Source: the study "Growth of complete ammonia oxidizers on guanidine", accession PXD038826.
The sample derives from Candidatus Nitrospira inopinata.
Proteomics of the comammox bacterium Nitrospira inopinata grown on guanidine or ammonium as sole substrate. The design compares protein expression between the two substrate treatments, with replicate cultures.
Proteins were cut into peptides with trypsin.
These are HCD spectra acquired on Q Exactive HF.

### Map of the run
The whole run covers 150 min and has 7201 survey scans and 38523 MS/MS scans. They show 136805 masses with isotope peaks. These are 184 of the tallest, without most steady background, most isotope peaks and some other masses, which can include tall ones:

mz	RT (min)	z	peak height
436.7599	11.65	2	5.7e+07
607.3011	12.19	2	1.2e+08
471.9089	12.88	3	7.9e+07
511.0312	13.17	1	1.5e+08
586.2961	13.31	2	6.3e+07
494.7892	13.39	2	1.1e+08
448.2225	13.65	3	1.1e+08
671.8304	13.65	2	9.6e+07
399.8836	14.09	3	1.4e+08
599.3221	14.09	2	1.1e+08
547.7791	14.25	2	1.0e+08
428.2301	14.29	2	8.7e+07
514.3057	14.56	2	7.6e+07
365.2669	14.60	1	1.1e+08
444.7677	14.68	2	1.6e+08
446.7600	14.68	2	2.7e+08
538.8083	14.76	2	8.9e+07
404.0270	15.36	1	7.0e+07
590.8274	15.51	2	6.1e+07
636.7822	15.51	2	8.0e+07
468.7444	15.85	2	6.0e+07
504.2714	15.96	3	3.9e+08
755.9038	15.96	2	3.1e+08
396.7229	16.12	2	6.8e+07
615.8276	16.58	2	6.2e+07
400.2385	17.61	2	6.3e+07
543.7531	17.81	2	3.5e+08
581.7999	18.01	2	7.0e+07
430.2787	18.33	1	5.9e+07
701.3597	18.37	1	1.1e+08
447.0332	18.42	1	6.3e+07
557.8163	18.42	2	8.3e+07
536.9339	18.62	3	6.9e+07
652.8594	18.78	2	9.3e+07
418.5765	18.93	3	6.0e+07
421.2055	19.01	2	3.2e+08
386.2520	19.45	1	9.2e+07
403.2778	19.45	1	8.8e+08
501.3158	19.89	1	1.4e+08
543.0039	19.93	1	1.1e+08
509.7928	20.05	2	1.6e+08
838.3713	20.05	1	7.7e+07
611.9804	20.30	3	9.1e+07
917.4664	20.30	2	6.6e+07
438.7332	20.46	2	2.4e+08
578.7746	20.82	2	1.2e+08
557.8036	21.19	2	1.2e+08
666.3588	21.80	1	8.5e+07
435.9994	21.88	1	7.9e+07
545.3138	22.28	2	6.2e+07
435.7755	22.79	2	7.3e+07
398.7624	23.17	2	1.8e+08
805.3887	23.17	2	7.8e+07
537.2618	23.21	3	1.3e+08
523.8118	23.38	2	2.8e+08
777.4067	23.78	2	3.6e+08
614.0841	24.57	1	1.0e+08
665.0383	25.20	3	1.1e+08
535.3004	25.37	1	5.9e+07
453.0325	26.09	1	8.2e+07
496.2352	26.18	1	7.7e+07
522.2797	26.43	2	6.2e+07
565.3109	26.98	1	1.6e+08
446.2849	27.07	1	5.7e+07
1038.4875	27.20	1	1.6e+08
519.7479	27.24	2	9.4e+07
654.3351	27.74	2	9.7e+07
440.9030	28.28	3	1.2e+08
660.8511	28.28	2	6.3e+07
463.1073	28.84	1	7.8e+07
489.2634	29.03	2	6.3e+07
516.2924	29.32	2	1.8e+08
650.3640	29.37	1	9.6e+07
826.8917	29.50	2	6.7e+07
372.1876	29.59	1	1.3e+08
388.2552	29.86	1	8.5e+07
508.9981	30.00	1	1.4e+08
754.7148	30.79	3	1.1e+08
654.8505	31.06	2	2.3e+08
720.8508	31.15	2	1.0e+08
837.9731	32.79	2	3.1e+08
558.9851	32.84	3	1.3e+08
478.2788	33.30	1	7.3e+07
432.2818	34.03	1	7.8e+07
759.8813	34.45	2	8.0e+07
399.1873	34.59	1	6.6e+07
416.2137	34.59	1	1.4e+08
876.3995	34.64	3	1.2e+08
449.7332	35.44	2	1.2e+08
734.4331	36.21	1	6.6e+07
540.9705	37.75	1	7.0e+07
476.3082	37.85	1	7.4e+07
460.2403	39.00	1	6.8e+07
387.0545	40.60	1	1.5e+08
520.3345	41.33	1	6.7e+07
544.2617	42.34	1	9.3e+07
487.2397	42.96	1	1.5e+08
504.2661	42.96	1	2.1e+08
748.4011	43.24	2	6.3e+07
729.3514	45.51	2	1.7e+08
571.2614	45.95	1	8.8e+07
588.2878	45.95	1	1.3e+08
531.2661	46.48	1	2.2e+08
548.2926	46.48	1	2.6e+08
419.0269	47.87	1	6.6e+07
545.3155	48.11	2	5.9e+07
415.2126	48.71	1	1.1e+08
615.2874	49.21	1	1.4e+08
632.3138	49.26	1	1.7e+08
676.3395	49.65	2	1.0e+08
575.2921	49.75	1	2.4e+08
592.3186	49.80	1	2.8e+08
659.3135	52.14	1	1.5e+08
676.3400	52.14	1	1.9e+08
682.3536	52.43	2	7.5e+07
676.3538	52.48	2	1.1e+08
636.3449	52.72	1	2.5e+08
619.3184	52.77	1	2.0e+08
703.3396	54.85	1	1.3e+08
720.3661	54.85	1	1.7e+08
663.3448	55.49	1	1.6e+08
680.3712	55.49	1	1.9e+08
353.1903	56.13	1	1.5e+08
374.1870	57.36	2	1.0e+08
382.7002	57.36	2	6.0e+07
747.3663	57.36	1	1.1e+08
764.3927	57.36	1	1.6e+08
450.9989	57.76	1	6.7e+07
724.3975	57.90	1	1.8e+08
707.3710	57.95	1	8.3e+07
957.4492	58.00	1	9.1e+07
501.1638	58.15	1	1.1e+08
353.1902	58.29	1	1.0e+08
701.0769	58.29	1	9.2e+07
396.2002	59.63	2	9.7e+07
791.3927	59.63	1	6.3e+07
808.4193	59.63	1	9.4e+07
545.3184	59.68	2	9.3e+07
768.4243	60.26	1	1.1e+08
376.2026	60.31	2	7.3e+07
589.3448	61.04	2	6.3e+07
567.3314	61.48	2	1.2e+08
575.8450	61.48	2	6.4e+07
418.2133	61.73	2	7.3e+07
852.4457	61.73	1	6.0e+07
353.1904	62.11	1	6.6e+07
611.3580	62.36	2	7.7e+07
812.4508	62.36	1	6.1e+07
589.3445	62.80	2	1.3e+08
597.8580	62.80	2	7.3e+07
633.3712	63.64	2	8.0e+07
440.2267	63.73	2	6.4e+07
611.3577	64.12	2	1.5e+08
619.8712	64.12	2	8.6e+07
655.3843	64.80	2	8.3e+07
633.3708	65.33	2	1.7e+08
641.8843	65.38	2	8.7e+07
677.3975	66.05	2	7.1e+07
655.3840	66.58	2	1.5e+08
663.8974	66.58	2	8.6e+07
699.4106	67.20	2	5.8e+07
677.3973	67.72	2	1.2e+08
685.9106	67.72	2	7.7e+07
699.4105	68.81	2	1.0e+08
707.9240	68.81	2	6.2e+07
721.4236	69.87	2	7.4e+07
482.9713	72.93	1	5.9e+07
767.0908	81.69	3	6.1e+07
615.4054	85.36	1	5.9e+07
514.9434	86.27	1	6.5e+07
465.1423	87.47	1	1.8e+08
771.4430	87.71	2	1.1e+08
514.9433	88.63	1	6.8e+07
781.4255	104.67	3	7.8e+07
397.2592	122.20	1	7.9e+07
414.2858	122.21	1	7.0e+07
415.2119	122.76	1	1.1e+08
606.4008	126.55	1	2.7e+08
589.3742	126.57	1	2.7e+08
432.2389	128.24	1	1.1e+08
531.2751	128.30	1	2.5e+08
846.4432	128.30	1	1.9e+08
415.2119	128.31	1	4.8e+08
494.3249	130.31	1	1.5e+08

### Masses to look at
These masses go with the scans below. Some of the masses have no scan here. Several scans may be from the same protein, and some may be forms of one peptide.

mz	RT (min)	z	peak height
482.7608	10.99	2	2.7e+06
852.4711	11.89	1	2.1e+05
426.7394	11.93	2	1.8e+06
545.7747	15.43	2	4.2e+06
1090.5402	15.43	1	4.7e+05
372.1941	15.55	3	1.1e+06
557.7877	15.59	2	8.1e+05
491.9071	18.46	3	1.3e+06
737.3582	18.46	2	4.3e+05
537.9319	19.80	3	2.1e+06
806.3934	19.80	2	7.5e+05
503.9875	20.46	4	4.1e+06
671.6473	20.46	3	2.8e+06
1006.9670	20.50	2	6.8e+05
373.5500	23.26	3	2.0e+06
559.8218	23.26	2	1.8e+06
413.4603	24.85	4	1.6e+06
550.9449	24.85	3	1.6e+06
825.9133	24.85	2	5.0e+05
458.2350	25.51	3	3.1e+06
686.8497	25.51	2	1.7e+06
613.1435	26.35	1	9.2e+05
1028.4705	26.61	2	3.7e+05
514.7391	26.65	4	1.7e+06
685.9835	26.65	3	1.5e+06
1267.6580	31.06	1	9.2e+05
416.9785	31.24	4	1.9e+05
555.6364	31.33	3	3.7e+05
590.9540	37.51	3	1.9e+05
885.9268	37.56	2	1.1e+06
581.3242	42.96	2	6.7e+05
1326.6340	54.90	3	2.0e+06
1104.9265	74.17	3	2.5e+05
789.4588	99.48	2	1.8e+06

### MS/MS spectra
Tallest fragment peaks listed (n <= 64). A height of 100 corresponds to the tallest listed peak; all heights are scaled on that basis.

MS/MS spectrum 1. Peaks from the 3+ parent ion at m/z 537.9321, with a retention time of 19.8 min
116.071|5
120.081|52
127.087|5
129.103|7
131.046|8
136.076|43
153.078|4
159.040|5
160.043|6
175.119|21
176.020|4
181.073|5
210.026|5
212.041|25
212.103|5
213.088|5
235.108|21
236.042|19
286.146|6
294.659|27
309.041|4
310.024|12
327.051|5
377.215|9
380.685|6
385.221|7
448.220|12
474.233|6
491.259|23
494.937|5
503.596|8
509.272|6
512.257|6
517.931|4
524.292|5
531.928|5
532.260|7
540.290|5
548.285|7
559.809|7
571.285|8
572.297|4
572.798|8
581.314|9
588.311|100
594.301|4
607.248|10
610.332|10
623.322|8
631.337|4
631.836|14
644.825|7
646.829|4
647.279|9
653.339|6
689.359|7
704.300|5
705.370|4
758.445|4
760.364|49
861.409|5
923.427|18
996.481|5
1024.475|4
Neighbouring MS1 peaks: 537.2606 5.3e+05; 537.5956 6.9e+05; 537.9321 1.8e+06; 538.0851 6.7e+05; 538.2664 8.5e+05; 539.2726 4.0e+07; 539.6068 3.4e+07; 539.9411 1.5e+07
Proposed peptides:
* LDRYPDYTPNTTR - 0.99
Protein: Multicopper oxidase (NITINOP_1014, A0A0S4KPR2, Candidatus Nitrospira)
Peak assignments: Imm-Y = 136.076 | y1 = 175.119 | internal PN = 212.103 | internal PD = 213.088 | y5-NH3++ = 286.146 | y5++ = 294.659 | y3 = 377.215 | b6++ = 380.685 | b3 = 385.221 | y4-NH3 = 474.233 | y4 = 491.259 | prec-H2O+++ = 531.928 | prec-NH3+++ = 532.260 | b4 = 548.285 | y5-NH3 = 571.285 | y5 = 588.311 | y6 = 689.359 | b6 = 760.364 | b7 = 923.427 | a8 = 996.481 | b8 = 1024.475

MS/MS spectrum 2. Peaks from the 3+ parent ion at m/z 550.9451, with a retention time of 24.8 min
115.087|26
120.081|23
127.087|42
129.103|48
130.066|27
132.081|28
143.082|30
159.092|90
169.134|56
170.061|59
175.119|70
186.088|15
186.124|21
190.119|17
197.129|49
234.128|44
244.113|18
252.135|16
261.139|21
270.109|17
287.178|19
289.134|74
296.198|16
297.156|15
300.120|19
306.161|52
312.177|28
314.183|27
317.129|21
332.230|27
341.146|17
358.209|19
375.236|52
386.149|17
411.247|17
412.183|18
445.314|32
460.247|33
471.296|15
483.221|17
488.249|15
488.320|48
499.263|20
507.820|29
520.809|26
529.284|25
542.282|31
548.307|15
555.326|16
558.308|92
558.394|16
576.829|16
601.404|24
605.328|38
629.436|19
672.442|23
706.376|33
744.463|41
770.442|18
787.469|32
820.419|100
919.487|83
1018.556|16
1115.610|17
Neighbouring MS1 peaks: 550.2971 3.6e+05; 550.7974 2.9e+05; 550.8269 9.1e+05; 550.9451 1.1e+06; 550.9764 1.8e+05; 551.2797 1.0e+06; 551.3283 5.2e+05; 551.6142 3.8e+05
Proposed peptides:
* WFSDPVVNTGHVHR - 0.99
Protein: Multicopper oxidase (NITINOP_1014, A0A0S4KPR2, Candidatus Nitrospira)
Peak assignments: Imm-F = 120.081 | Imm-W = 159.092 | y1 = 175.119 | internal PVV = 296.198 | internal SDP = 300.120 | a2 = 306.161 | y2 = 312.177 | y3 = 411.247 | y8++ = 460.247 | y4 = 548.307 | y10++ = 558.308 | y5 = 605.328 | y6 = 706.376 | y7 = 820.419 | y8 = 919.487 | y9 = 1018.556 | y10 = 1115.610

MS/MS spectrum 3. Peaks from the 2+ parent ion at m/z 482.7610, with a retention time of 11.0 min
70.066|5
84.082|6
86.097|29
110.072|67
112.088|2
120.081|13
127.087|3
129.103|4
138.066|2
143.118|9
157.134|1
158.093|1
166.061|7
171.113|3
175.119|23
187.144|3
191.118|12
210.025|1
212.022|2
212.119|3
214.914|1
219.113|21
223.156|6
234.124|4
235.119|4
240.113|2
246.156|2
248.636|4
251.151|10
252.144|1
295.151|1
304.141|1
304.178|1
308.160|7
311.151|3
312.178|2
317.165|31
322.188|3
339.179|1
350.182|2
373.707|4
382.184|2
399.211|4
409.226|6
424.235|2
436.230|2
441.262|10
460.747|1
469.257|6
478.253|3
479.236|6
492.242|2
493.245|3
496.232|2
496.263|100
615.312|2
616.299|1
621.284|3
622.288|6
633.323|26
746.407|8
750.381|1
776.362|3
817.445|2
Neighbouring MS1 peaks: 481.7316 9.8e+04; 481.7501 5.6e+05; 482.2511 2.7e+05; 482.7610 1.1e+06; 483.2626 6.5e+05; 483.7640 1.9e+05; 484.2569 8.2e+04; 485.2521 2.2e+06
Proposed peptides:
* FAIHPSHR - 0.99
Protein: Multicopper oxidase (NITINOP_1014, A0A0S4KPR2, Candidatus Nitrospira)
Peak assignments: Imm-P = 70.066 | Imm-L/I = 86.097 | Imm-H = 110.072 | Imm-R-NH3 = 112.088 | Imm-F = 120.081 | y1-NH3 = 158.093 | y1 = 175.119 | a2 = 191.118 | b2 = 219.113 | internal IH-CO = 223.156 | internal HP = 235.119 | y4++ = 248.636 | internal IH = 251.151 | y2-NH3 = 295.151 | y5-H2O++ = 308.160 | y2 = 312.178 | y5++ = 317.165 | internal AIH = 322.188 | y6++ = 373.707 | y3-NH3 = 382.184 | y3 = 399.211 | y7++ = 409.226 | a4 = 441.262 | b4 = 469.257 | y4-H2O = 478.253 | y4-NH3 = 479.236 | y4 = 496.263 | y5-H2O = 615.312 | y5-NH3 = 616.299 | y5 = 633.323 | y6 = 746.407 | y7 = 817.445

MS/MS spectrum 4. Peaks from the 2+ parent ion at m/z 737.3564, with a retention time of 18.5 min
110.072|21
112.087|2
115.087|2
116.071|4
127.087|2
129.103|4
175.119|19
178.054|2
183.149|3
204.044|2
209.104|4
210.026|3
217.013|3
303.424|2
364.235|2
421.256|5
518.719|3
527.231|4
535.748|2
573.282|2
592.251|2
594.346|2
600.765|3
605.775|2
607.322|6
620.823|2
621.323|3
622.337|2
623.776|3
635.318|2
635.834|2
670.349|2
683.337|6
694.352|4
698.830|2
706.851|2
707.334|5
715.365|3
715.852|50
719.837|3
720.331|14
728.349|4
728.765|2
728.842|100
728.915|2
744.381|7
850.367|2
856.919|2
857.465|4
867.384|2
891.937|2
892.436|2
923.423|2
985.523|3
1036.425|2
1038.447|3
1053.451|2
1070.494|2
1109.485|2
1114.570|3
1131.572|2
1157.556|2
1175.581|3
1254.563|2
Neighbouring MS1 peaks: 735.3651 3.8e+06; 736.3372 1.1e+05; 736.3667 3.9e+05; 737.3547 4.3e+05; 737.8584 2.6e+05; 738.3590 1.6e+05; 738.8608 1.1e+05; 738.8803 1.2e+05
Proposed peptides:
* [Carbamyl]-C[Carbamidomethyl]REQLHGEFVR - 0.90
Protein: Multicopper oxidase (NITINOP_1014, A0A0S4KPR2, Candidatus Nitrospira)
Peak assignments: Imm-H = 110.072 | Imm-R-NH3 = 112.087 | y1 = 175.119 | b1 = 204.044 | y3 = 421.256 | b8-NH3++ = 518.719 | b8++ = 527.231 | b9-NH3++ = 592.251 | b9++ = 600.765 | y5 = 607.322 | y10++ = 635.834 | prec-H2O++ = 728.349 | prec-NH3++ = 728.842 | y6 = 744.381 | b6-NH3 = 850.367 | y7 = 857.465 | b6 = 867.384 | y8 = 985.523 | b8-NH3 = 1036.425 | b8 = 1053.451 | y9 = 1114.570

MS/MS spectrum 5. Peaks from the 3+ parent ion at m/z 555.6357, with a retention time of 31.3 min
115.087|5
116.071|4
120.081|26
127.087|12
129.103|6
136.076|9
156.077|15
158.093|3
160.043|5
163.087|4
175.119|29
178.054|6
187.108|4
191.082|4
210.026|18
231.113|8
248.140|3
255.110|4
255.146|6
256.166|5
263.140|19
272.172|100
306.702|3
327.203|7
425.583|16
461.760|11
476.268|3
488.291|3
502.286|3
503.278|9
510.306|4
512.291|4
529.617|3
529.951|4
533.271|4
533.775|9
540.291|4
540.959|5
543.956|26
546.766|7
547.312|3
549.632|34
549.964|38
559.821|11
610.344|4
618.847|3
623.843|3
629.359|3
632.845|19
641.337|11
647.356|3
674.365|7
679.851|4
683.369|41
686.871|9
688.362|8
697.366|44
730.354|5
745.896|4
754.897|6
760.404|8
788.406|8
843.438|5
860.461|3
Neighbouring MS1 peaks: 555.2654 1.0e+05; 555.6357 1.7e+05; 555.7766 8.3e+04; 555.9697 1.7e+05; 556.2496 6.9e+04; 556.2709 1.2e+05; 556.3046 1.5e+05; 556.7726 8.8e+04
Proposed peptides:
* QFDRLSLFTREPR - 0.95
Protein: Multicopper oxidase (NITINOP_1014, A0A0S4KPR2, Candidatus Nitrospira)
Peak assignments: Imm-F = 120.081 | y1-NH3 = 158.093 | y1 = 175.119 | a2 = 248.140 | y2-NH3 = 255.146 | y2 = 272.172 | y10+++ = 425.583 | y8++ = 503.278 | y4-NH3 = 540.291 | prec-H2O+++ = 549.632 | prec-NH3+++ = 549.964 | y9++ = 559.821 | b10-H2O++ = 623.843 | y10-NH3++ = 629.359 | b10++ = 632.845 | y5-NH3 = 641.337 | y11-NH3++ = 686.871 | b11-H2O++ = 688.362 | b11++ = 697.366 | b6-NH3 = 730.354 | b12++ = 745.896 | y12-NH3++ = 760.404 | y6-NH3 = 788.406 | b7-NH3 = 843.438 | b7 = 860.461

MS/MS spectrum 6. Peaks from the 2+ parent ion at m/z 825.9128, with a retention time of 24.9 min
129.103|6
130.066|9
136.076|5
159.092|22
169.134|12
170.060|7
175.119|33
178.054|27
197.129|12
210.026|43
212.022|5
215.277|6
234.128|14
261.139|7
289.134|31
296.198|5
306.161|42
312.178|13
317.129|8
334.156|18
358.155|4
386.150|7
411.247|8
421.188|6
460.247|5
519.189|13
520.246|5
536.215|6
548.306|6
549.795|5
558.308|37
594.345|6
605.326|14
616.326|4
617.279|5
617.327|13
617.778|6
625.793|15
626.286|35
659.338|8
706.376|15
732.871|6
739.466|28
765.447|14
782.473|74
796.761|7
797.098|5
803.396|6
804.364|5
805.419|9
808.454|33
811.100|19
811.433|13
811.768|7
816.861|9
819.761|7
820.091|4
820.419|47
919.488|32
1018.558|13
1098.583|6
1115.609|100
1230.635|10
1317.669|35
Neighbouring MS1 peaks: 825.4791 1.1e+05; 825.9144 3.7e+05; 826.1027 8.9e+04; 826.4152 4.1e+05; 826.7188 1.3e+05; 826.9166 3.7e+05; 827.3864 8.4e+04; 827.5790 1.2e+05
The same neutral mass as scan 2, at another charge and at about the same time. Recurring here: that scan's y5, y6, y7, y8, y8++, y9, y10 and y10++.
Proposed peptides:
* WFSDPVVNTGHVHR - 0.99
Protein: Multicopper oxidase (NITINOP_1014, A0A0S4KPR2, Candidatus Nitrospira)
Peak assignments: Imm-W = 159.092 | internal PV-CO = 169.134 | y1 = 175.119 | internal PV = 197.129 | internal PVV = 296.198 | a2 = 306.161 | y2 = 312.178 | b2 = 334.156 | y3 = 411.247 | b3 = 421.188 | y8++ = 460.247 | b4 = 536.215 | y4 = 548.306 | y10-NH3++ = 549.795 | y10++ = 558.308 | y5 = 605.326 | y12++ = 659.338 | y6 = 706.376 | y13++ = 732.871 | y7-NH3 = 803.396 | y7 = 820.419 | y8 = 919.488 | y9 = 1018.558 | y10-NH3 = 1098.583 | y10 = 1115.609 | y11 = 1230.635 | y12 = 1317.669

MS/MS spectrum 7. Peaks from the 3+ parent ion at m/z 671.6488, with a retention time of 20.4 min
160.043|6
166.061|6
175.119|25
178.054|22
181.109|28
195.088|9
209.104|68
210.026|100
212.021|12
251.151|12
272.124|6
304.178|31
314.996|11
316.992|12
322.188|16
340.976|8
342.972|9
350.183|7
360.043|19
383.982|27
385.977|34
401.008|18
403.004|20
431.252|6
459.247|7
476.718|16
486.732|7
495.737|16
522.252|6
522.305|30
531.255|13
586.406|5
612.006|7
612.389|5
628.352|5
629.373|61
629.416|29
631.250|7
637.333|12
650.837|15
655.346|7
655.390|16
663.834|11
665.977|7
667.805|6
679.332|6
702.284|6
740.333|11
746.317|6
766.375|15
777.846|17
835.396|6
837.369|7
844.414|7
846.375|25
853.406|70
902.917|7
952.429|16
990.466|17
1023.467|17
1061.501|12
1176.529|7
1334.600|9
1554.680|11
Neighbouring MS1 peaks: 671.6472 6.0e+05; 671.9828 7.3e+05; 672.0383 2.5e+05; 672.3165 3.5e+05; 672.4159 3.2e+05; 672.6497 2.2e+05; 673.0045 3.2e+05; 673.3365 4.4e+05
Proposed peptides:
* HALHGYSADAHSEDFLSR - 0.99
Protein: Multicopper oxidase (NITINOP_1014, A0A0S4KPR2, Candidatus Nitrospira)
Peak assignments: y1 = 175.119 | a2 = 181.109 | internal HG = 195.088 | b2 = 209.104 | internal LH = 251.151 | b3-H2O = 304.178 | b3 = 322.188 | a4 = 431.252 | b4 = 459.247 | b9++ = 476.718 | y8-H2O++ = 486.732 | y8++ = 495.737 | y9-H2O++ = 522.252 | y4 = 522.305 | y9++ = 531.255 | y5 = 637.333 | prec-NH3+++ = 665.977 | y12++ = 667.805 | b6 = 679.332 | y13-H2O++ = 740.333 | b14++ = 746.317 | y14++ = 777.846 | y7-H2O = 835.396 | y15-H2O++ = 837.369 | y15++ = 846.375 | y7 = 853.406 | y16++ = 902.917 | b9 = 952.429 | y8 = 990.466 | b10 = 1023.467 | y9 = 1061.501 | y10 = 1176.529 | y12 = 1334.600 | y14 = 1554.680

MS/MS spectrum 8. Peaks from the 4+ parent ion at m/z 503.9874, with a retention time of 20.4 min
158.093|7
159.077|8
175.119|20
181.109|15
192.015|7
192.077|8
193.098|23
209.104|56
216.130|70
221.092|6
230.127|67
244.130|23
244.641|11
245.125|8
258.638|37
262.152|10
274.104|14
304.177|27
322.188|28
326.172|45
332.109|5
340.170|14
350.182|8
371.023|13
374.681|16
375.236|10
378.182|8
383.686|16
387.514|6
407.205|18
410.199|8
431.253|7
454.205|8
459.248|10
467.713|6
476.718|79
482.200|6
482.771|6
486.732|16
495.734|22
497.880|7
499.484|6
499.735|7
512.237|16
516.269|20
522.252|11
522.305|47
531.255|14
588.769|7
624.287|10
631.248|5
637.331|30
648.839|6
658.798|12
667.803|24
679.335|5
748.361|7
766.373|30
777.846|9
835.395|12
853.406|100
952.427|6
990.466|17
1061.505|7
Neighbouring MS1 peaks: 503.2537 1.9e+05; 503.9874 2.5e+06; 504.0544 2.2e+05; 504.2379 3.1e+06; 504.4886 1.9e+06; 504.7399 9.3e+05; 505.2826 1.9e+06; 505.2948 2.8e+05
Same neutral mass as scan 7, at another charge and at about the same time. Recurring here: that scan's y5, y7, y8, y8++, y9, y9++, y12++ and y14++.
Proposed peptides:
* HALHGYSADAHSEDFLSR - 0.99
Protein: Multicopper oxidase (NITINOP_1014, A0A0S4KPR2, Candidatus Nitrospira)
Peak assignments: y1-NH3 = 158.093 | internal SA = 159.077 | y1 = 175.119 | a2 = 181.109 | internal GY-CO = 193.098 | b2 = 209.104 | internal GY = 221.092 | b4++ = 230.127 | y2-NH3 = 245.125 | b5++ = 258.638 | y2 = 262.152 | internal SAD = 274.104 | b3-H2O = 304.177 | b3 = 322.188 | internal SED = 332.109 | b6++ = 340.170 | b7-H2O++ = 374.681 | y3 = 375.236 | b7++ = 383.686 | b11+++ = 387.514 | b8-H2O++ = 410.199 | a4 = 431.253 | b4 = 459.248 | b9-H2O++ = 467.713 | b9++ = 476.718 | y8-H2O++ = 486.732 | y8++ = 495.734 | b14+++ = 497.880 | prec-H2O++++ = 499.484 | prec-NH3++++ = 499.735 | b10++ = 512.237 | b5 = 516.269 | y9-H2O++ = 522.252 | y4 = 522.305 | y9++ = 531.255 | y10++ = 588.769 | b12++ = 624.287 | y5 = 637.331 | y12-H2O++ = 658.798 | y12++ = 667.803 | b6 = 679.335 | b7-H2O = 748.361 | y14++ = 777.846 | y7-H2O = 835.395 | y7 = 853.406 | b9 = 952.427 | y8 = 990.466 | y9 = 1061.505

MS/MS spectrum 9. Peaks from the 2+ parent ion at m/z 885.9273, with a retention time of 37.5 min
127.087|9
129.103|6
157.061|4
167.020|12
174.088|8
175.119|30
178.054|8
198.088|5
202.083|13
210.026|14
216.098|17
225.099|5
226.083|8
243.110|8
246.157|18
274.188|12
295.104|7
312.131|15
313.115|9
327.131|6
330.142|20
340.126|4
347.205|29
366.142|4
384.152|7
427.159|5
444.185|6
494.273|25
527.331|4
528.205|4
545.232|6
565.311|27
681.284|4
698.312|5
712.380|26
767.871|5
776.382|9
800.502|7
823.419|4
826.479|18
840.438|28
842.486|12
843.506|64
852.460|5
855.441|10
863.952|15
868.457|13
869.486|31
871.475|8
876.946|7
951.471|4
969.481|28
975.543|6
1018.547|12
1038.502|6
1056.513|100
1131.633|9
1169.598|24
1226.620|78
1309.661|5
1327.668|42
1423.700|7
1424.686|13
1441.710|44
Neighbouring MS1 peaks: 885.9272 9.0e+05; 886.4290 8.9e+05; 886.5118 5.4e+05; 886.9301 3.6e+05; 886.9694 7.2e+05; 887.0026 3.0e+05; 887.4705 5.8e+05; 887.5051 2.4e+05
Proposed peptides:
* NSQNTGLSEQFAFTAR - 0.99
Protein: Multicopper oxidase (NITINOP_1014, A0A0S4KPR2, Candidatus Nitrospira)
Peak assignments: a2 = 174.088 | y1 = 175.119 | internal SQ-H2O = 198.088 | b2 = 202.083 | internal SQ = 216.098 | internal QN = 243.110 | y2 = 246.157 | b3-H2O = 312.131 | b3-NH3 = 313.115 | b3 = 330.142 | y3 = 347.205 | b4-NH3 = 427.159 | b4 = 444.185 | y4 = 494.273 | b5-NH3 = 528.205 | b5 = 545.232 | y5 = 565.311 | b7-NH3 = 698.312 | y6 = 712.380 | y14-H2O++ = 776.382 | y7-NH3 = 823.419 | y7 = 840.438 | y8-H2O = 951.471 | y8 = 969.481 | y9-H2O = 1038.502 | y9 = 1056.513 | y10 = 1169.598 | y11 = 1226.620 | y12-H2O = 1309.661 | y12 = 1327.668 | y13-H2O = 1423.700 | y13-NH3 = 1424.686 | y13 = 1441.710

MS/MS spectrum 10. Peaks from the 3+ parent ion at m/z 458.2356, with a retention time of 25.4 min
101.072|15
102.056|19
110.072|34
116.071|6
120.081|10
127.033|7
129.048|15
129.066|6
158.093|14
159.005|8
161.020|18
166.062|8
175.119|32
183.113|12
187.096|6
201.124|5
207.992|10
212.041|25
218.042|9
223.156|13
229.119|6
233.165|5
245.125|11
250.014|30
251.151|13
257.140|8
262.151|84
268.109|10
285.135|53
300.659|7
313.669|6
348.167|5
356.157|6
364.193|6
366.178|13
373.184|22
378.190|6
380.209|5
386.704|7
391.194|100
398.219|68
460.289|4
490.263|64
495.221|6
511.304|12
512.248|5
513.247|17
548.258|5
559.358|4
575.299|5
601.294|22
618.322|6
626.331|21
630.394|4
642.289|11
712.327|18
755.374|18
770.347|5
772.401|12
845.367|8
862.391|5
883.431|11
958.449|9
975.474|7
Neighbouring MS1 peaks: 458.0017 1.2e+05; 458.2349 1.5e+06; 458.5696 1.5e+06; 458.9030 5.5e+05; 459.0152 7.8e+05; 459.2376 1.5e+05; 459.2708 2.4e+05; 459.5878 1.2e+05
Proposed peptides:
* IFHIDEQVESR - 0.99
Protein: Multicopper oxidase (NITINOP_1014, A0A0S4KPR2, Candidatus Nitrospira)
Peak assignments: Imm-Q = 101.072 | Imm-E = 102.056 | Imm-H = 110.072 | Imm-F = 120.081 | y1-NH3 = 158.093 | y1 = 175.119 | y3-H2O++ = 187.096 | internal ID-CO = 201.124 | internal HI-CO = 223.156 | internal ID = 229.119 | a2 = 233.165 | y2-NH3 = 245.125 | internal HI = 251.151 | internal FH-CO = 257.140 | y2 = 262.151 | internal FH = 285.135 | y5-H2O++ = 300.659 | b5++ = 313.669 | internal HID = 366.178 | y3-H2O = 373.184 | b6++ = 378.190 | b3-H2O = 380.209 | y3 = 391.194 | b3 = 398.219 | y4 = 490.263 | internal HIDE = 495.221 | b4 = 511.304 | internal FHID = 513.247 | y9-NH3++ = 548.258 | y5-NH3 = 601.294 | y5 = 618.322 | b5 = 626.331 | b6 = 755.374 | y7-NH3 = 845.367 | y7 = 862.391 | b7 = 883.431 | y8-NH3 = 958.449 | y8 = 975.474

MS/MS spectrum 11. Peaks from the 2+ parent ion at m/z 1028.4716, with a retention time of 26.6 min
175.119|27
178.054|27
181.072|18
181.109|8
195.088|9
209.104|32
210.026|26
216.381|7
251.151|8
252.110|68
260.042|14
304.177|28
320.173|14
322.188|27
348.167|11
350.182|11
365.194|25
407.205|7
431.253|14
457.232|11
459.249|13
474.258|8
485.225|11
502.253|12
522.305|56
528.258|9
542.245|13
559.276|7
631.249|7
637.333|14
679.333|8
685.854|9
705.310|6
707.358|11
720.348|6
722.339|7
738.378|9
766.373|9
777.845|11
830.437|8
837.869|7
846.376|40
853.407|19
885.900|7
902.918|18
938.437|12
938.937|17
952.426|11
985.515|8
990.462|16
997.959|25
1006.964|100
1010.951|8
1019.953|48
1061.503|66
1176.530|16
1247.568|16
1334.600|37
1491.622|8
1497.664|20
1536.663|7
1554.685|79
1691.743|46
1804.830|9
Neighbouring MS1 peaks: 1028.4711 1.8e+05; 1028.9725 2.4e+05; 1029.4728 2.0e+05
Against scan 7, the neutral mass is about 43.00 Da heavier. Recurring here: scan 7's y8, y9, y10, y12, y14, y14++, y15++ and y16++. Shifted by that mass: that scan's b2 to 252.110, b3 to 365.194, b4 to 502.253, b6 to 722.339.
Proposed peptides:
* [Carbamyl]-HALHGYSADAHSEDFLSR - 0.90
Protein: Multicopper oxidase (NITINOP_1014, A0A0S4KPR2, Candidatus Nitrospira)
Peak assignments: y1 = 175.119 | b1 = 181.072 | internal AH-CO = 181.109 | internal HG = 195.088 | internal AH = 209.104 | internal LH = 251.151 | b2 = 252.110 | internal ALH = 322.188 | b3 = 365.194 | a4 = 474.258 | b4 = 502.253 | y4 = 522.305 | b5 = 559.276 | y5 = 637.333 | b6 = 722.339 | y6 = 766.373 | y14++ = 777.845 | y15-NH3++ = 837.869 | y15++ = 846.376 | y7 = 853.407 | y16++ = 902.918 | y17++ = 938.437 | y17++ M+1 = 938.937 | y8 = 990.462 | prec-NH3++ = 1019.953 | y9 = 1061.503 | y10 = 1176.530 | y11 = 1247.568 | y12 = 1334.600 | y13 = 1497.664 | y14-H2O = 1536.663 | y14 = 1554.685 | y15 = 1691.743 | y16 = 1804.830

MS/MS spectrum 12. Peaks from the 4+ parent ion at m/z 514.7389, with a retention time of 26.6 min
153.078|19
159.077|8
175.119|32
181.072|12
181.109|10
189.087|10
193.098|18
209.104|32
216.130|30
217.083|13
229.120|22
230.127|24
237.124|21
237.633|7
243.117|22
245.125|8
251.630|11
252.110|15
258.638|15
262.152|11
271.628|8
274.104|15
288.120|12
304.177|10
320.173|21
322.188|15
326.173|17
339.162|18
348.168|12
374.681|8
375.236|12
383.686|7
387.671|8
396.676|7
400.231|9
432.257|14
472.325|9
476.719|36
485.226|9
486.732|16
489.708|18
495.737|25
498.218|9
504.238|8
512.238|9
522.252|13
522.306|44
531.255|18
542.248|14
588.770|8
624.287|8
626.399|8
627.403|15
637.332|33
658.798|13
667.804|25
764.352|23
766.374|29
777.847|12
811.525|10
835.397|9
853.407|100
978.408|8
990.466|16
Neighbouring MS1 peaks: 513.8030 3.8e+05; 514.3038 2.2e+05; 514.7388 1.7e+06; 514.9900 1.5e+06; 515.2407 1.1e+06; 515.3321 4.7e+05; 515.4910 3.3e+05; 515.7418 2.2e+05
The same neutral mass as scan 11, at another charge and at about the same time. The peaks in common include scan 11's b2, y1, y4, y5, y6, y7, y8 and y14++.
Proposed peptides:
* [Carbamyl]-HALHGYSADAHSEDFLSR - 0.70
* something else - 0.30
Protein: Multicopper oxidase (NITINOP_1014, A0A0S4KPR2, Candidatus Nitrospira), if the peptide is right
Peak assignments: a1 = 153.078 | internal SA = 159.077 | y1 = 175.119 | b1 = 181.072 | internal AH-CO = 181.109 | internal SE-CO = 189.087 | internal AH = 209.104 | internal SE = 217.083 | y2-NH3 = 245.125 | b4++ = 251.630 | b2 = 252.110 | y2 = 262.152 | internal SAD = 274.104 | internal ALH = 322.188 | y3 = 375.236 | y8-H2O++ = 486.732 | y8++ = 495.737 | b9++ = 498.218 | y9-H2O++ = 522.252 | y4 = 522.306 | y9++ = 531.255 | y10++ = 588.770 | y11++ = 624.287 | y5 = 637.332 | y12-H2O++ = 658.798 | y12++ = 667.804 | y6 = 766.374 | y14++ = 777.847 | y7-H2O = 835.397 | y7 = 853.407 | y8 = 990.466

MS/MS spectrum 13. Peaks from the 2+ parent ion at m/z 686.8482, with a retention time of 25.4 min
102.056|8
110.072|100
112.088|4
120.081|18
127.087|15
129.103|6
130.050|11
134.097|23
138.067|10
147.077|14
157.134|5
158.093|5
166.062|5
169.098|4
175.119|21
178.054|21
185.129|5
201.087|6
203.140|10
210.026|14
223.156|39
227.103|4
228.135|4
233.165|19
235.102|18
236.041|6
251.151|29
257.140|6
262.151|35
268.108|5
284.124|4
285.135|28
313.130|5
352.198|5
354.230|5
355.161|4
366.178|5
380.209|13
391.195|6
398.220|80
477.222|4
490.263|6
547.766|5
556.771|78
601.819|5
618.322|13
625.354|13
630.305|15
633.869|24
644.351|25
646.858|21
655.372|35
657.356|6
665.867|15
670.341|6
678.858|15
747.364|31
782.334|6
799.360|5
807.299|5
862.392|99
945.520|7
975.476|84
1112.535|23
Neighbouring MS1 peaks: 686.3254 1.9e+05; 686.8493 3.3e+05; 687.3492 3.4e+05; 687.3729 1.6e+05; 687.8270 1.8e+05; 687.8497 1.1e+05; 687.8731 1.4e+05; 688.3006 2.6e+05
The same neutral mass as scan 10, at another charge and at about the same time. Recurring here: that scan's b3, y1, y2, y3, y4, y5, y7 and y8.
Proposed peptides:
* IFHIDEQVESR - 0.99
Protein: Multicopper oxidase (NITINOP_1014, A0A0S4KPR2, Candidatus Nitrospira)
Peak assignments: Imm-E = 102.056 | Imm-H = 110.072 | Imm-R-NH3 = 112.088 | Imm-F = 120.081 | y1-NH3 = 158.093 | y1 = 175.119 | internal HI-CO = 223.156 | internal QV = 228.135 | a2 = 233.165 | internal HI = 251.151 | internal FH-CO = 257.140 | y2 = 262.151 | internal FH = 285.135 | internal HID = 366.178 | b3-H2O = 380.209 | y3 = 391.195 | b3 = 398.220 | y4 = 490.263 | b9-NH3++ = 547.766 | y9++ = 556.771 | y5 = 618.322 | y10++ = 630.305 | y6 = 747.364 | y7 = 862.392 | y8 = 975.476 | y9 = 1112.535

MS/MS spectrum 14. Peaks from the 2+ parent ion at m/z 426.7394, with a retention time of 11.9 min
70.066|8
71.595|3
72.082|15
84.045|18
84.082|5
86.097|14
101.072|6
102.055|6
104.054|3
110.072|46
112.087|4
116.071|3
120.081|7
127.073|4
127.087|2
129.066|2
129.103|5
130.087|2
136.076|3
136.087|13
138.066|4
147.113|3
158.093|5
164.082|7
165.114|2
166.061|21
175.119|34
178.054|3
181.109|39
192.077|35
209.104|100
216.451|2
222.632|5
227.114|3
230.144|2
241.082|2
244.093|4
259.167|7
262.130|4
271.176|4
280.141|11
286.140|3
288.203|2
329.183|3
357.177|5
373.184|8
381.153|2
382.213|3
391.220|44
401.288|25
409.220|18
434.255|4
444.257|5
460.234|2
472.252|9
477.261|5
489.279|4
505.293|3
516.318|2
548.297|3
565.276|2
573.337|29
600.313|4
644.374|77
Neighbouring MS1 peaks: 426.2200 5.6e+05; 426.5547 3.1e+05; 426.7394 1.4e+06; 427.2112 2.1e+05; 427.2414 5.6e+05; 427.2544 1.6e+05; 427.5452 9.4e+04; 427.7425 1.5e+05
Proposed peptides:
* AHAGDLIR - 0.99
Protein: Multicopper oxidase (NITINOP_1014, A0A0S4KPR2, Candidatus Nitrospira)
Peak assignments: Imm-L/I = 86.097 | internal AG-CO = 101.072 | Imm-H = 110.072 | Imm-R-NH3 = 112.087 | internal AG = 129.066 | y1-NH3 = 158.093 | y1 = 175.119 | a2 = 181.109 | b2 = 209.104 | internal AGD = 244.093 | b3-H2O = 262.130 | y2-NH3 = 271.176 | b3 = 280.141 | internal GDL = 286.140 | y2 = 288.203 | internal AGDL = 357.177 | internal HAGD = 381.153 | y7-H2O++ = 382.213 | y7++ = 391.220 | y3 = 401.288 | y4 = 516.318 | b6 = 565.276 | y5 = 573.337 | y6 = 644.374

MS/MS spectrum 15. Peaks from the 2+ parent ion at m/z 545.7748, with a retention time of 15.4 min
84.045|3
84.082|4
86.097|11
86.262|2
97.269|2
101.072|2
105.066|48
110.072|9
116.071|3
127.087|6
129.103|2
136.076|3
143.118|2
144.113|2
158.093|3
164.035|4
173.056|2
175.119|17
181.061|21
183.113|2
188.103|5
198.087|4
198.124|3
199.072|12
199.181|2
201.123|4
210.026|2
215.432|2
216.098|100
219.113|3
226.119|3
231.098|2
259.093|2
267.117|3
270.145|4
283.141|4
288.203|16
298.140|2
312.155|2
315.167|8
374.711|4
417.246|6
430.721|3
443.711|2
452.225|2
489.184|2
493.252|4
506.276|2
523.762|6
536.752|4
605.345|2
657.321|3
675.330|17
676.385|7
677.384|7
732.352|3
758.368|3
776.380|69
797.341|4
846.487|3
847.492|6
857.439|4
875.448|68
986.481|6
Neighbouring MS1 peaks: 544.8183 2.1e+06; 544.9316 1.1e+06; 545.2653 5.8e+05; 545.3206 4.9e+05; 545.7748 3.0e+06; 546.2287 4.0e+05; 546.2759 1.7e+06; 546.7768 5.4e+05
Proposed peptides:
* SQVTEEELR - 0.99
Protein: Multicopper oxidase (NITINOP_1014, A0A0S4KPR2, Candidatus Nitrospira)
Peak assignments: Imm-E-H2O = 84.045 | Imm-L/I = 86.097 | Imm-Q = 101.072 | y1-NH3 = 158.093 | y1 = 175.119 | internal VT-H2O = 183.113 | a2 = 188.103 | b2-H2O = 198.087 | b2-NH3 = 199.072 | internal VT = 201.123 | b2 = 216.098 | internal TE = 231.098 | internal EE = 259.093 | y2 = 288.203 | b3-NH3 = 298.140 | b3 = 315.167 | y3 = 417.246 | internal TEEE = 489.184 | y8-H2O++ = 493.252 | y5-H2O = 657.321 | y5 = 675.330 | y6-H2O = 758.368 | y6 = 776.380 | y7-H2O = 857.439 | y7 = 875.448 | y8-NH3 = 986.481

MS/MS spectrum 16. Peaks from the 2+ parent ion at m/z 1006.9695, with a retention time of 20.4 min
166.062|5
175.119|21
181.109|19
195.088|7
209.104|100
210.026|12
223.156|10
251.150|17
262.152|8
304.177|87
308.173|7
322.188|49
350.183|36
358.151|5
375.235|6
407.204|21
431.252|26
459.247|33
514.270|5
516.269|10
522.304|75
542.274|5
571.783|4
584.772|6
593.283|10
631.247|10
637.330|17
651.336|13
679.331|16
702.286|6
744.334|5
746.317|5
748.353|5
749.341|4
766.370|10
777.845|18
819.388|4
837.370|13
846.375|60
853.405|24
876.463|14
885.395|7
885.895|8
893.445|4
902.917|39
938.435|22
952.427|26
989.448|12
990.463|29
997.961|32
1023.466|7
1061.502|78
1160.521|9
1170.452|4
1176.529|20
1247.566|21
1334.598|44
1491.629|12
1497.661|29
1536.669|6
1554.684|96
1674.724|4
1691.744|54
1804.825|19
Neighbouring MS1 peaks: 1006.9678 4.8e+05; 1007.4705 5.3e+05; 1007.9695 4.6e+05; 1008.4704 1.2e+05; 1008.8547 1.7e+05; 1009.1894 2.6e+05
The same neutral mass as scan 7, at another charge and at about the same time. Shared peaks include scan 7's y8, y9, y10, y12, y14, y14++, y15++ and y16++.
Proposed peptides:
* HALHGYSADAHSEDFLSR - 0.99
Protein: Multicopper oxidase (NITINOP_1014, A0A0S4KPR2, Candidatus Nitrospira)
Peak assignments: y1 = 175.119 | a2 = 181.109 | internal HG = 195.088 | b2 = 209.104 | internal LH-CO = 223.156 | internal LH = 251.150 | y2 = 262.152 | b3-H2O = 304.177 | internal LHG = 308.173 | b3 = 322.188 | internal HGY = 358.151 | y3 = 375.235 | a4 = 431.252 | b4 = 459.247 | b5 = 516.269 | y4 = 522.304 | y5 = 637.330 | a6 = 651.336 | b6 = 679.331 | b14++ = 746.317 | b7-H2O = 748.353 | y13++ = 749.341 | b7 = 766.370 | y14++ = 777.845 | b8-H2O = 819.388 | y15-H2O++ = 837.370 | y15++ = 846.375 | y7 = 853.405 | y16++ = 902.917 | y17++ = 938.435 | b9 = 952.427 | y8 = 990.463 | prec-H2O++ = 997.961 | b10 = 1023.466 | y9 = 1061.502 | b11 = 1160.521 | y10 = 1176.529 | b12 = 1247.566 | y12 = 1334.598 | b14 = 1491.629 | y13 = 1497.661 | y14-H2O = 1536.669 | y14 = 1554.684 | y15-NH3 = 1674.724 | y15 = 1691.744 | y16 = 1804.825

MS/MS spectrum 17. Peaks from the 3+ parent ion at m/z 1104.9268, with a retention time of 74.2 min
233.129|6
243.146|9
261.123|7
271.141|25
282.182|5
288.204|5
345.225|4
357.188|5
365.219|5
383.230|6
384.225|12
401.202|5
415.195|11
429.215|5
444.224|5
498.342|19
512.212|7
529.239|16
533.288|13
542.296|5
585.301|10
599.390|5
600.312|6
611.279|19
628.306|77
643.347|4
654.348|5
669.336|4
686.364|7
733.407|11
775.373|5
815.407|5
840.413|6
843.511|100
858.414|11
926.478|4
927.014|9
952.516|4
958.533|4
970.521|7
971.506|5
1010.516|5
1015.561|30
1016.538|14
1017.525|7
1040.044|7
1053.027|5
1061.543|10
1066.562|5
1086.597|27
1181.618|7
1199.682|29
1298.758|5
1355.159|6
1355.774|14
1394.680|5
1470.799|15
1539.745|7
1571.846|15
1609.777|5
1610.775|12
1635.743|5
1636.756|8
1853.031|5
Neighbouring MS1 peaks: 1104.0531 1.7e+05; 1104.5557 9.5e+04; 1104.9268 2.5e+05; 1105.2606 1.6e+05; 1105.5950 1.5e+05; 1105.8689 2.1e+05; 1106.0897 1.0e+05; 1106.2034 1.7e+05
Proposed peptides:
* AISELNTQLGATPYPALTN[Deamidated]GVLAGDPFTPILR picked at isotope +1 - 0.90
Protein: Multicopper oxidase (NITINOP_1014, A0A0S4KPR2, Candidatus Nitrospira)
Peak assignments: internal PY-CO = 233.129 | internal PY = 261.123 | internal PAL = 282.182 | y2 = 288.204 | y6-NH3++ = 365.219 | internal PALT = 383.230 | b4 = 401.202 | internal PYPA = 429.215 | y4 = 498.342 | internal PYPAL = 542.296 | y5 = 599.390 | internal PYPALT = 643.347 | b8-NH3 = 840.413 | y7 = 843.511 | y18++ = 927.014 | b9-H2O = 952.516 | y8 = 958.533 | b9 = 970.521 | b10-NH3 = 1010.516 | y9 = 1015.561 | y10 = 1086.597 | b12-H2O = 1181.618 | y11 = 1199.682 | y12 = 1298.758 | y13 = 1355.774 | y14 = 1470.799 | y15 = 1571.846 | y18 = 1853.031

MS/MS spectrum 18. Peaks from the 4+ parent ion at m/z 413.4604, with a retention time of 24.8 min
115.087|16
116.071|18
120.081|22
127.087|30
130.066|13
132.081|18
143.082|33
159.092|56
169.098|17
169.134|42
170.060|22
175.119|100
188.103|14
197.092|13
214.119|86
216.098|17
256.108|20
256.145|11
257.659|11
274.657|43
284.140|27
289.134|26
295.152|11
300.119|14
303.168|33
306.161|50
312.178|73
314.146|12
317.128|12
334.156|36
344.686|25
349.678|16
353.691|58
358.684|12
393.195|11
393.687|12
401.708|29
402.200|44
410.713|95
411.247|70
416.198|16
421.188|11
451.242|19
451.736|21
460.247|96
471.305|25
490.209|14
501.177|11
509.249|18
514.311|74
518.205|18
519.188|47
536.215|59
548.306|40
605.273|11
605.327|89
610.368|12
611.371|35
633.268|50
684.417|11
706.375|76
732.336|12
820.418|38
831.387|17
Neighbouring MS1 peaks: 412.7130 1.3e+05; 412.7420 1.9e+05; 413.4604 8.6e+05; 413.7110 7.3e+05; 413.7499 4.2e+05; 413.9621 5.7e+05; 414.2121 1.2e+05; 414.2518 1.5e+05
The same neutral mass as scan 2, in a different charge state and at about the same time. Shared peaks include that scan's y1, y2, y3, y4, y5, y6, y7 and y8++.
Proposed peptides:
* WFSDPVVNTGHVHR - 0.99
Protein: Multicopper oxidase (NITINOP_1014, A0A0S4KPR2, Candidatus Nitrospira)
Peak assignments: Imm-F = 120.081 | Imm-W = 159.092 | y1 = 175.119 | internal NT-CO = 188.103 | internal VN = 214.119 | internal NT = 216.098 | y4++ = 274.657 | y2-NH3 = 295.152 | internal SDP = 300.119 | y5++ = 303.168 | a2 = 306.161 | y2 = 312.178 | b2 = 334.156 | y6-H2O++ = 344.686 | y6++ = 353.691 | a3 = 393.195 | y7-H2O++ = 401.708 | y7-NH3++ = 402.200 | y7++ = 410.713 | y3 = 411.247 | b3 = 421.188 | y8-H2O++ = 451.242 | y8-NH3++ = 451.736 | y8++ = 460.247 | b4-H2O = 518.205 | b4 = 536.215 | y4 = 548.306 | a5 = 605.273 | y5 = 605.327 | b5 = 633.268 | y6 = 706.375 | b6 = 732.336 | y7 = 820.418

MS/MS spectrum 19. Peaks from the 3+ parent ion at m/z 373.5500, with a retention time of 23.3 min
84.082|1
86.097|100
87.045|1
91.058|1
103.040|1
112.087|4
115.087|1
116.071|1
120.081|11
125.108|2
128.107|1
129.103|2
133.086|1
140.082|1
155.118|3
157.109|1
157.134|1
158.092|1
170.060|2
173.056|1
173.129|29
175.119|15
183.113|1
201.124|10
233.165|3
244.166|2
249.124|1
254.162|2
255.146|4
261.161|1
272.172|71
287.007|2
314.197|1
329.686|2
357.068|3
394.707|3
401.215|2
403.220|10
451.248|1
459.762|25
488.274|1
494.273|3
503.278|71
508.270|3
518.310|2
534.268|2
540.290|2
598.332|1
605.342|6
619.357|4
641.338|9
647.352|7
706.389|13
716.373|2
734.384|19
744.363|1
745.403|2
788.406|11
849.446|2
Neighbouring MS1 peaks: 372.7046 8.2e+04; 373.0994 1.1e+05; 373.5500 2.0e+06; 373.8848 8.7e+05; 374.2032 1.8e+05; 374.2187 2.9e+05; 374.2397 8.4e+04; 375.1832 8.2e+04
Compared with scan 5, the neutral mass is about 546.26 Da lighter. Recurring here: scan 5's y1, y2 and y8++.
Proposed peptides:
* LSLFTREPR - 0.99
Protein: Multicopper oxidase (NITINOP_1014, A0A0S4KPR2, Candidatus Nitrospira)
Peak assignments: Imm-L/I = 86.097 | Imm-R-NH3 = 112.087 | Imm-F = 120.081 | y1-H2O = 157.109 | y1-NH3 = 158.092 | a2 = 173.129 | y1 = 175.119 | b2-H2O = 183.113 | b2 = 201.124 | internal LF-CO = 233.165 | internal FT = 249.124 | y2-H2O = 254.162 | y2-NH3 = 255.146 | internal LF = 261.161 | y2 = 272.172 | y5++ = 329.686 | y6-NH3++ = 394.707 | y3 = 401.215 | y6++ = 403.220 | y7-NH3++ = 451.248 | y7++ = 459.762 | y8-H2O++ = 494.273 | y8++ = 503.278 | internal LFTR = 518.310 | internal FTRE = 534.268 | y4-NH3 = 540.290 | y5-NH3 = 641.338 | y6-NH3 = 788.406

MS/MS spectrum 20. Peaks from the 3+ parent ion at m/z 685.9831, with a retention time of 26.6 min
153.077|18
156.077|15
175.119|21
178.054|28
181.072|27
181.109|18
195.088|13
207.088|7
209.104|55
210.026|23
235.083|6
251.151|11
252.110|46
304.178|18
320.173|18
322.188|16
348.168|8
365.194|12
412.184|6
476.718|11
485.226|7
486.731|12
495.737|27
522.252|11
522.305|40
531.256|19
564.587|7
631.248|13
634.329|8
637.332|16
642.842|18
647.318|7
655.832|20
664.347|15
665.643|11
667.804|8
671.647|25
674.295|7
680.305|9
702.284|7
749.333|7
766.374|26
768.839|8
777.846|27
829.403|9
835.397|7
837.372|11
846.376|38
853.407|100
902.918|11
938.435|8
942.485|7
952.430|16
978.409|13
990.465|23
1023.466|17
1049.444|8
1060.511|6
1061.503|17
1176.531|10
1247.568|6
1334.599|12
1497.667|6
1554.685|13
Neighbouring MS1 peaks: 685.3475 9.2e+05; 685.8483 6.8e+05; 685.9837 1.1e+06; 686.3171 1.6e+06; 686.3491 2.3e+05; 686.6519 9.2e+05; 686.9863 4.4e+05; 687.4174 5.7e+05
The same neutral mass as scan 11, in a different charge state and at about the same time. The peaks in common include that scan's y11, y12, y13, y14, y14++, y15++, y16++ and y17++.
Proposed peptides:
* [Carbamyl]-HALHGYSADAHSEDFLSR - 0.85
* something else - 0.15
Protein: Multicopper oxidase (NITINOP_1014, A0A0S4KPR2, Candidatus Nitrospira)
Peak assignments: a1 = 153.077 | y1 = 175.119 | b1 = 181.072 | internal AH-CO = 181.109 | internal HG = 195.088 | internal AH = 209.104 | internal LH = 251.151 | b2 = 252.110 | internal ALH = 322.188 | b3 = 365.194 | y8-H2O++ = 486.731 | y8++ = 495.737 | y9-H2O++ = 522.252 | y4 = 522.305 | y9++ = 531.256 | y15+++ = 564.587 | y5 = 637.332 | y12++ = 667.804 | prec-NH3+++ = 680.305 | y13++ = 749.333 | y6 = 766.374 | y14-H2O++ = 768.839 | y14++ = 777.846 | y7-H2O = 835.397 | y15-H2O++ = 837.372 | y15++ = 846.376 | y7 = 853.407 | y16++ = 902.918 | y17++ = 938.435 | y8 = 990.465 | y9 = 1061.503 | y10 = 1176.531 | y11 = 1247.568 | y12 = 1334.599 | y13 = 1497.667 | y14 = 1554.685

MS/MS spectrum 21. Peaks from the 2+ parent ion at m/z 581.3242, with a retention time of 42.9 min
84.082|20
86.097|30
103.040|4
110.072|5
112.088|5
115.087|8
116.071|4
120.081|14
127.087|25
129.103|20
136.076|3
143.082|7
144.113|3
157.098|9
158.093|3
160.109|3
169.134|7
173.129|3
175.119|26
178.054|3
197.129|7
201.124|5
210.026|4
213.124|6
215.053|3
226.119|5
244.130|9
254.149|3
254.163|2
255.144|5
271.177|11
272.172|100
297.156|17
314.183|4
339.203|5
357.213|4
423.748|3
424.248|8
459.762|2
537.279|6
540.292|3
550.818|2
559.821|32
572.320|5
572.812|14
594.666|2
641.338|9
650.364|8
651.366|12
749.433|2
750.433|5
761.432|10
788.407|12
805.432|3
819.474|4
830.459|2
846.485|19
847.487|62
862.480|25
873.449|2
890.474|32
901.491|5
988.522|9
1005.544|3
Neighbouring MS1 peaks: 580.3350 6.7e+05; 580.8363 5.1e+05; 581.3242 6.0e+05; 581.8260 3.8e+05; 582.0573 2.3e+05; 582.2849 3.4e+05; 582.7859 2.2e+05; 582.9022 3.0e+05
Relative to scan 19, the neutral mass is about 43.01 Da heavier. The peaks in common include that scan's y1, y2 and y7++. Shifted by that mass: that scan's b2 to 244.130.
Proposed peptides:
* [Carbamyl]-LSLFTREPR - 0.90
Protein: Multicopper oxidase (NITINOP_1014, A0A0S4KPR2, Candidatus Nitrospira)
Peak assignments: Imm-L/I = 86.097 | Imm-R-NH3 = 112.088 | Imm-F = 120.081 | a1 = 129.103 | b1 = 157.098 | y1-NH3 = 158.093 | internal SL-CO = 173.129 | y1 = 175.119 | internal SL = 201.124 | b2-H2O = 226.119 | b2 = 244.130 | y2-H2O = 254.163 | y2-NH3 = 255.144 | y2 = 272.172 | b3-H2O = 339.203 | b3 = 357.213 | y7++ = 459.762 | y4-NH3 = 540.292 | prec-H2O++ = 572.320 | prec-NH3++ = 572.812 | y5-NH3 = 641.338 | b6 = 761.432 | y6-NH3 = 788.407 | y6 = 805.432 | a7 = 862.480 | b7-NH3 = 873.449 | b7 = 890.474 | y7-NH3 = 901.491 | y8-NH3 = 988.522 | y8 = 1005.544

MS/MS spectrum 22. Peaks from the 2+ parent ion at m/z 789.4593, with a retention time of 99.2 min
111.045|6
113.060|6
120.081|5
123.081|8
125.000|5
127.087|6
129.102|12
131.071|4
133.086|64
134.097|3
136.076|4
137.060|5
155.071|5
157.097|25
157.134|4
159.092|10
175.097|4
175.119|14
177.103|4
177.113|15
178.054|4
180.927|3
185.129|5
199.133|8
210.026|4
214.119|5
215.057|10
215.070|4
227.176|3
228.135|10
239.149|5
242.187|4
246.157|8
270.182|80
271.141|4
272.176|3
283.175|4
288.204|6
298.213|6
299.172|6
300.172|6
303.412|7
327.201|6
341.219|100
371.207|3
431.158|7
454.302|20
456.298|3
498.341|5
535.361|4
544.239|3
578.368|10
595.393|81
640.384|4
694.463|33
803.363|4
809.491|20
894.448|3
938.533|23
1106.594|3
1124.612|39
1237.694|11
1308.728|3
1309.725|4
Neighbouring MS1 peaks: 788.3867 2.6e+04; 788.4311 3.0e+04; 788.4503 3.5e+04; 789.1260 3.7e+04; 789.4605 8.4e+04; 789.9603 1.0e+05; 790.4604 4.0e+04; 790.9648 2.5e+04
Proposed peptides:
* [Carbamyl]-ILALWEDVPPLLR - 0.90
Protein: Multicopper oxidase (NITINOP_1014, A0A0S4KPR2, Candidatus Nitrospira)
Peak assignments: a1 = 129.102 | b1 = 157.097 | internal LA-CO = 157.134 | Imm-W = 159.092 | y1 = 175.119 | internal LA = 185.129 | internal LL = 227.176 | a2 = 242.187 | b2 = 270.182 | internal LW-CO = 272.176 | y2 = 288.204 | internal LAL = 298.213 | internal LW = 300.172 | b3 = 341.219 | internal ALW = 371.207 | internal WED = 431.158 | b4 = 454.302 | y4 = 498.341 | internal LWED = 544.239 | y5-NH3 = 578.368 | y5 = 595.393 | b5 = 640.384 | y6 = 694.463 | y7 = 809.491 | y8 = 938.533 | y9-H2O = 1106.594 | y9 = 1124.612 | y10 = 1237.694 | y11 = 1308.728 | y11 M+1 = 1309.725

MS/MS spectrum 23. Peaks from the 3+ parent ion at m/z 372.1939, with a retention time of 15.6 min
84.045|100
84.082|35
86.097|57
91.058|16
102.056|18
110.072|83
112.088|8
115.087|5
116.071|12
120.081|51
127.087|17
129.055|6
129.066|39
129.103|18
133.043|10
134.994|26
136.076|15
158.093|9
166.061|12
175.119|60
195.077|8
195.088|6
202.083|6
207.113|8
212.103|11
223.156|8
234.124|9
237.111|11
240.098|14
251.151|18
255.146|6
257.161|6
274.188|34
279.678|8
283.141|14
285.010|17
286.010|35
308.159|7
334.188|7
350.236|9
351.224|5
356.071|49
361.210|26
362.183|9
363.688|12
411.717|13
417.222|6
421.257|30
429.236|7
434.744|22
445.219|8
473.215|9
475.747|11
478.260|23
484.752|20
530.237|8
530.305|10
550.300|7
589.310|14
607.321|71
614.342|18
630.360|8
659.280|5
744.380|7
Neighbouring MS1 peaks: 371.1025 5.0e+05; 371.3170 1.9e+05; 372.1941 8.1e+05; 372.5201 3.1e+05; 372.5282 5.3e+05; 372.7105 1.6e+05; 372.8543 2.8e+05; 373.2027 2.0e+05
Compared with scan 4, the neutral mass is about 359.14 Da lighter. Recurring here: that scan's y1, y3, y5 and y6.
Proposed peptides:
* EQLHGEFVR - 0.99
Protein: Multicopper oxidase (NITINOP_1014, A0A0S4KPR2, Candidatus Nitrospira)
Peak assignments: Imm-E-H2O = 84.045 | Imm-L/I = 86.097 | a1 = 102.056 | Imm-H = 110.072 | Imm-R-NH3 = 112.088 | Imm-F = 120.081 | y1-NH3 = 158.093 | y1 = 175.119 | internal HG = 195.088 | internal LH-CO = 223.156 | b2-H2O = 240.098 | internal LH = 251.151 | y2-NH3 = 257.161 | y2 = 274.188 | b5++ = 283.141 | y6-H2O++ = 363.688 | y3 = 421.257 | y7++ = 429.236 | y8-NH3++ = 484.752 | y4 = 550.300 | y5-H2O = 589.310 | y5 = 607.321 | y6 = 744.380

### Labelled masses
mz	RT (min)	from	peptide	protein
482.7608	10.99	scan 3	FAIHPSHR	Multicopper oxidase (A0A0S4KPR2)
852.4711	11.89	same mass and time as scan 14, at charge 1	AHAGDLIR	Multicopper oxidase (A0A0S4KPR2)
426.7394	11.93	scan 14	AHAGDLIR	Multicopper oxidase (A0A0S4KPR2)
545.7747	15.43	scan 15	SQVTEEELR	Multicopper oxidase (A0A0S4KPR2)
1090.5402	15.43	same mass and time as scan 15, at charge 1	SQVTEEELR	Multicopper oxidase (A0A0S4KPR2)
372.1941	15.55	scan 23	EQLHGEFVR	Multicopper oxidase (A0A0S4KPR2)
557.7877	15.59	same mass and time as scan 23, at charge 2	EQLHGEFVR	Multicopper oxidase (A0A0S4KPR2)
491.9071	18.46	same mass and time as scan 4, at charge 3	[Carbamyl]-C[Carbamidomethyl]REQLHGEFVR	Multicopper oxidase (A0A0S4KPR2)
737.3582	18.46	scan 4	[Carbamyl]-C[Carbamidomethyl]REQLHGEFVR	Multicopper oxidase (A0A0S4KPR2)
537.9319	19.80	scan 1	LDRYPDYTPNTTR	Multicopper oxidase (A0A0S4KPR2)
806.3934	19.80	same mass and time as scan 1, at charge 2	LDRYPDYTPNTTR	Multicopper oxidase (A0A0S4KPR2)
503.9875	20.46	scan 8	HALHGYSADAHSEDFLSR	Multicopper oxidase (A0A0S4KPR2)
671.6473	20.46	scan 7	HALHGYSADAHSEDFLSR	Multicopper oxidase (A0A0S4KPR2)
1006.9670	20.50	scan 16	HALHGYSADAHSEDFLSR	Multicopper oxidase (A0A0S4KPR2)
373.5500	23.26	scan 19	LSLFTREPR	Multicopper oxidase (A0A0S4KPR2)
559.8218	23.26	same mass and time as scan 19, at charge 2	LSLFTREPR	Multicopper oxidase (A0A0S4KPR2)
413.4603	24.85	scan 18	WFSDPVVNTGHVHR	Multicopper oxidase (A0A0S4KPR2)
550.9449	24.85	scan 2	WFSDPVVNTGHVHR	Multicopper oxidase (A0A0S4KPR2)
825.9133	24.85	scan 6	WFSDPVVNTGHVHR	Multicopper oxidase (A0A0S4KPR2)
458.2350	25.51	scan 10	IFHIDEQVESR	Multicopper oxidase (A0A0S4KPR2)
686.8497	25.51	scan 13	IFHIDEQVESR	Multicopper oxidase (A0A0S4KPR2)
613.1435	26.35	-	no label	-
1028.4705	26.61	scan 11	[Carbamyl]-HALHGYSADAHSEDFLSR	Multicopper oxidase (A0A0S4KPR2)
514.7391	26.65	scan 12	[Carbamyl]-HALHGYSADAHSEDFLSR (uncertain)	Multicopper oxidase (A0A0S4KPR2), if the peptide is right
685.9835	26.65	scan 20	[Carbamyl]-HALHGYSADAHSEDFLSR	Multicopper oxidase (A0A0S4KPR2)
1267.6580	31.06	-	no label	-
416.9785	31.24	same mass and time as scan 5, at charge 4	QFDRLSLFTREPR	Multicopper oxidase (A0A0S4KPR2)
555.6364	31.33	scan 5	QFDRLSLFTREPR	Multicopper oxidase (A0A0S4KPR2)
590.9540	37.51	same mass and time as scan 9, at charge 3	NSQNTGLSEQFAFTAR	Multicopper oxidase (A0A0S4KPR2)
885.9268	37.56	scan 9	NSQNTGLSEQFAFTAR	Multicopper oxidase (A0A0S4KPR2)
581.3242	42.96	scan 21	[Carbamyl]-LSLFTREPR	Multicopper oxidase (A0A0S4KPR2)
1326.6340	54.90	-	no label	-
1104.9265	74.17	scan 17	AISELNTQLGATPYPALTN[Deamidated]GVLAGDPFTPILR picked at isotope +1	Multicopper oxidase (A0A0S4KPR2)
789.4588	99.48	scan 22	[Carbamyl]-ILALWEDVPPLLR	Multicopper oxidase (A0A0S4KPR2)

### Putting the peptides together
- Scans 1, 2, 3, 4, 5, 6, 7, 8, 9, 10, 11, 13, 14, 15, 16, 17, 18, 19, 20, 21, 22 and 23: 14 peptides of Multicopper oxidase (NITINOP_1014, A0A0S4KPR2, Candidatus Nitrospira). These scans cover residues 210-220, 306-314, 763-780, 916-928, 1098-1111, 1235-1242, 1342-1381, 1419-1434, 1716-1728, 1887-1897 and 1940-1952 of its 2288 residues. Scan 12 may belong here too.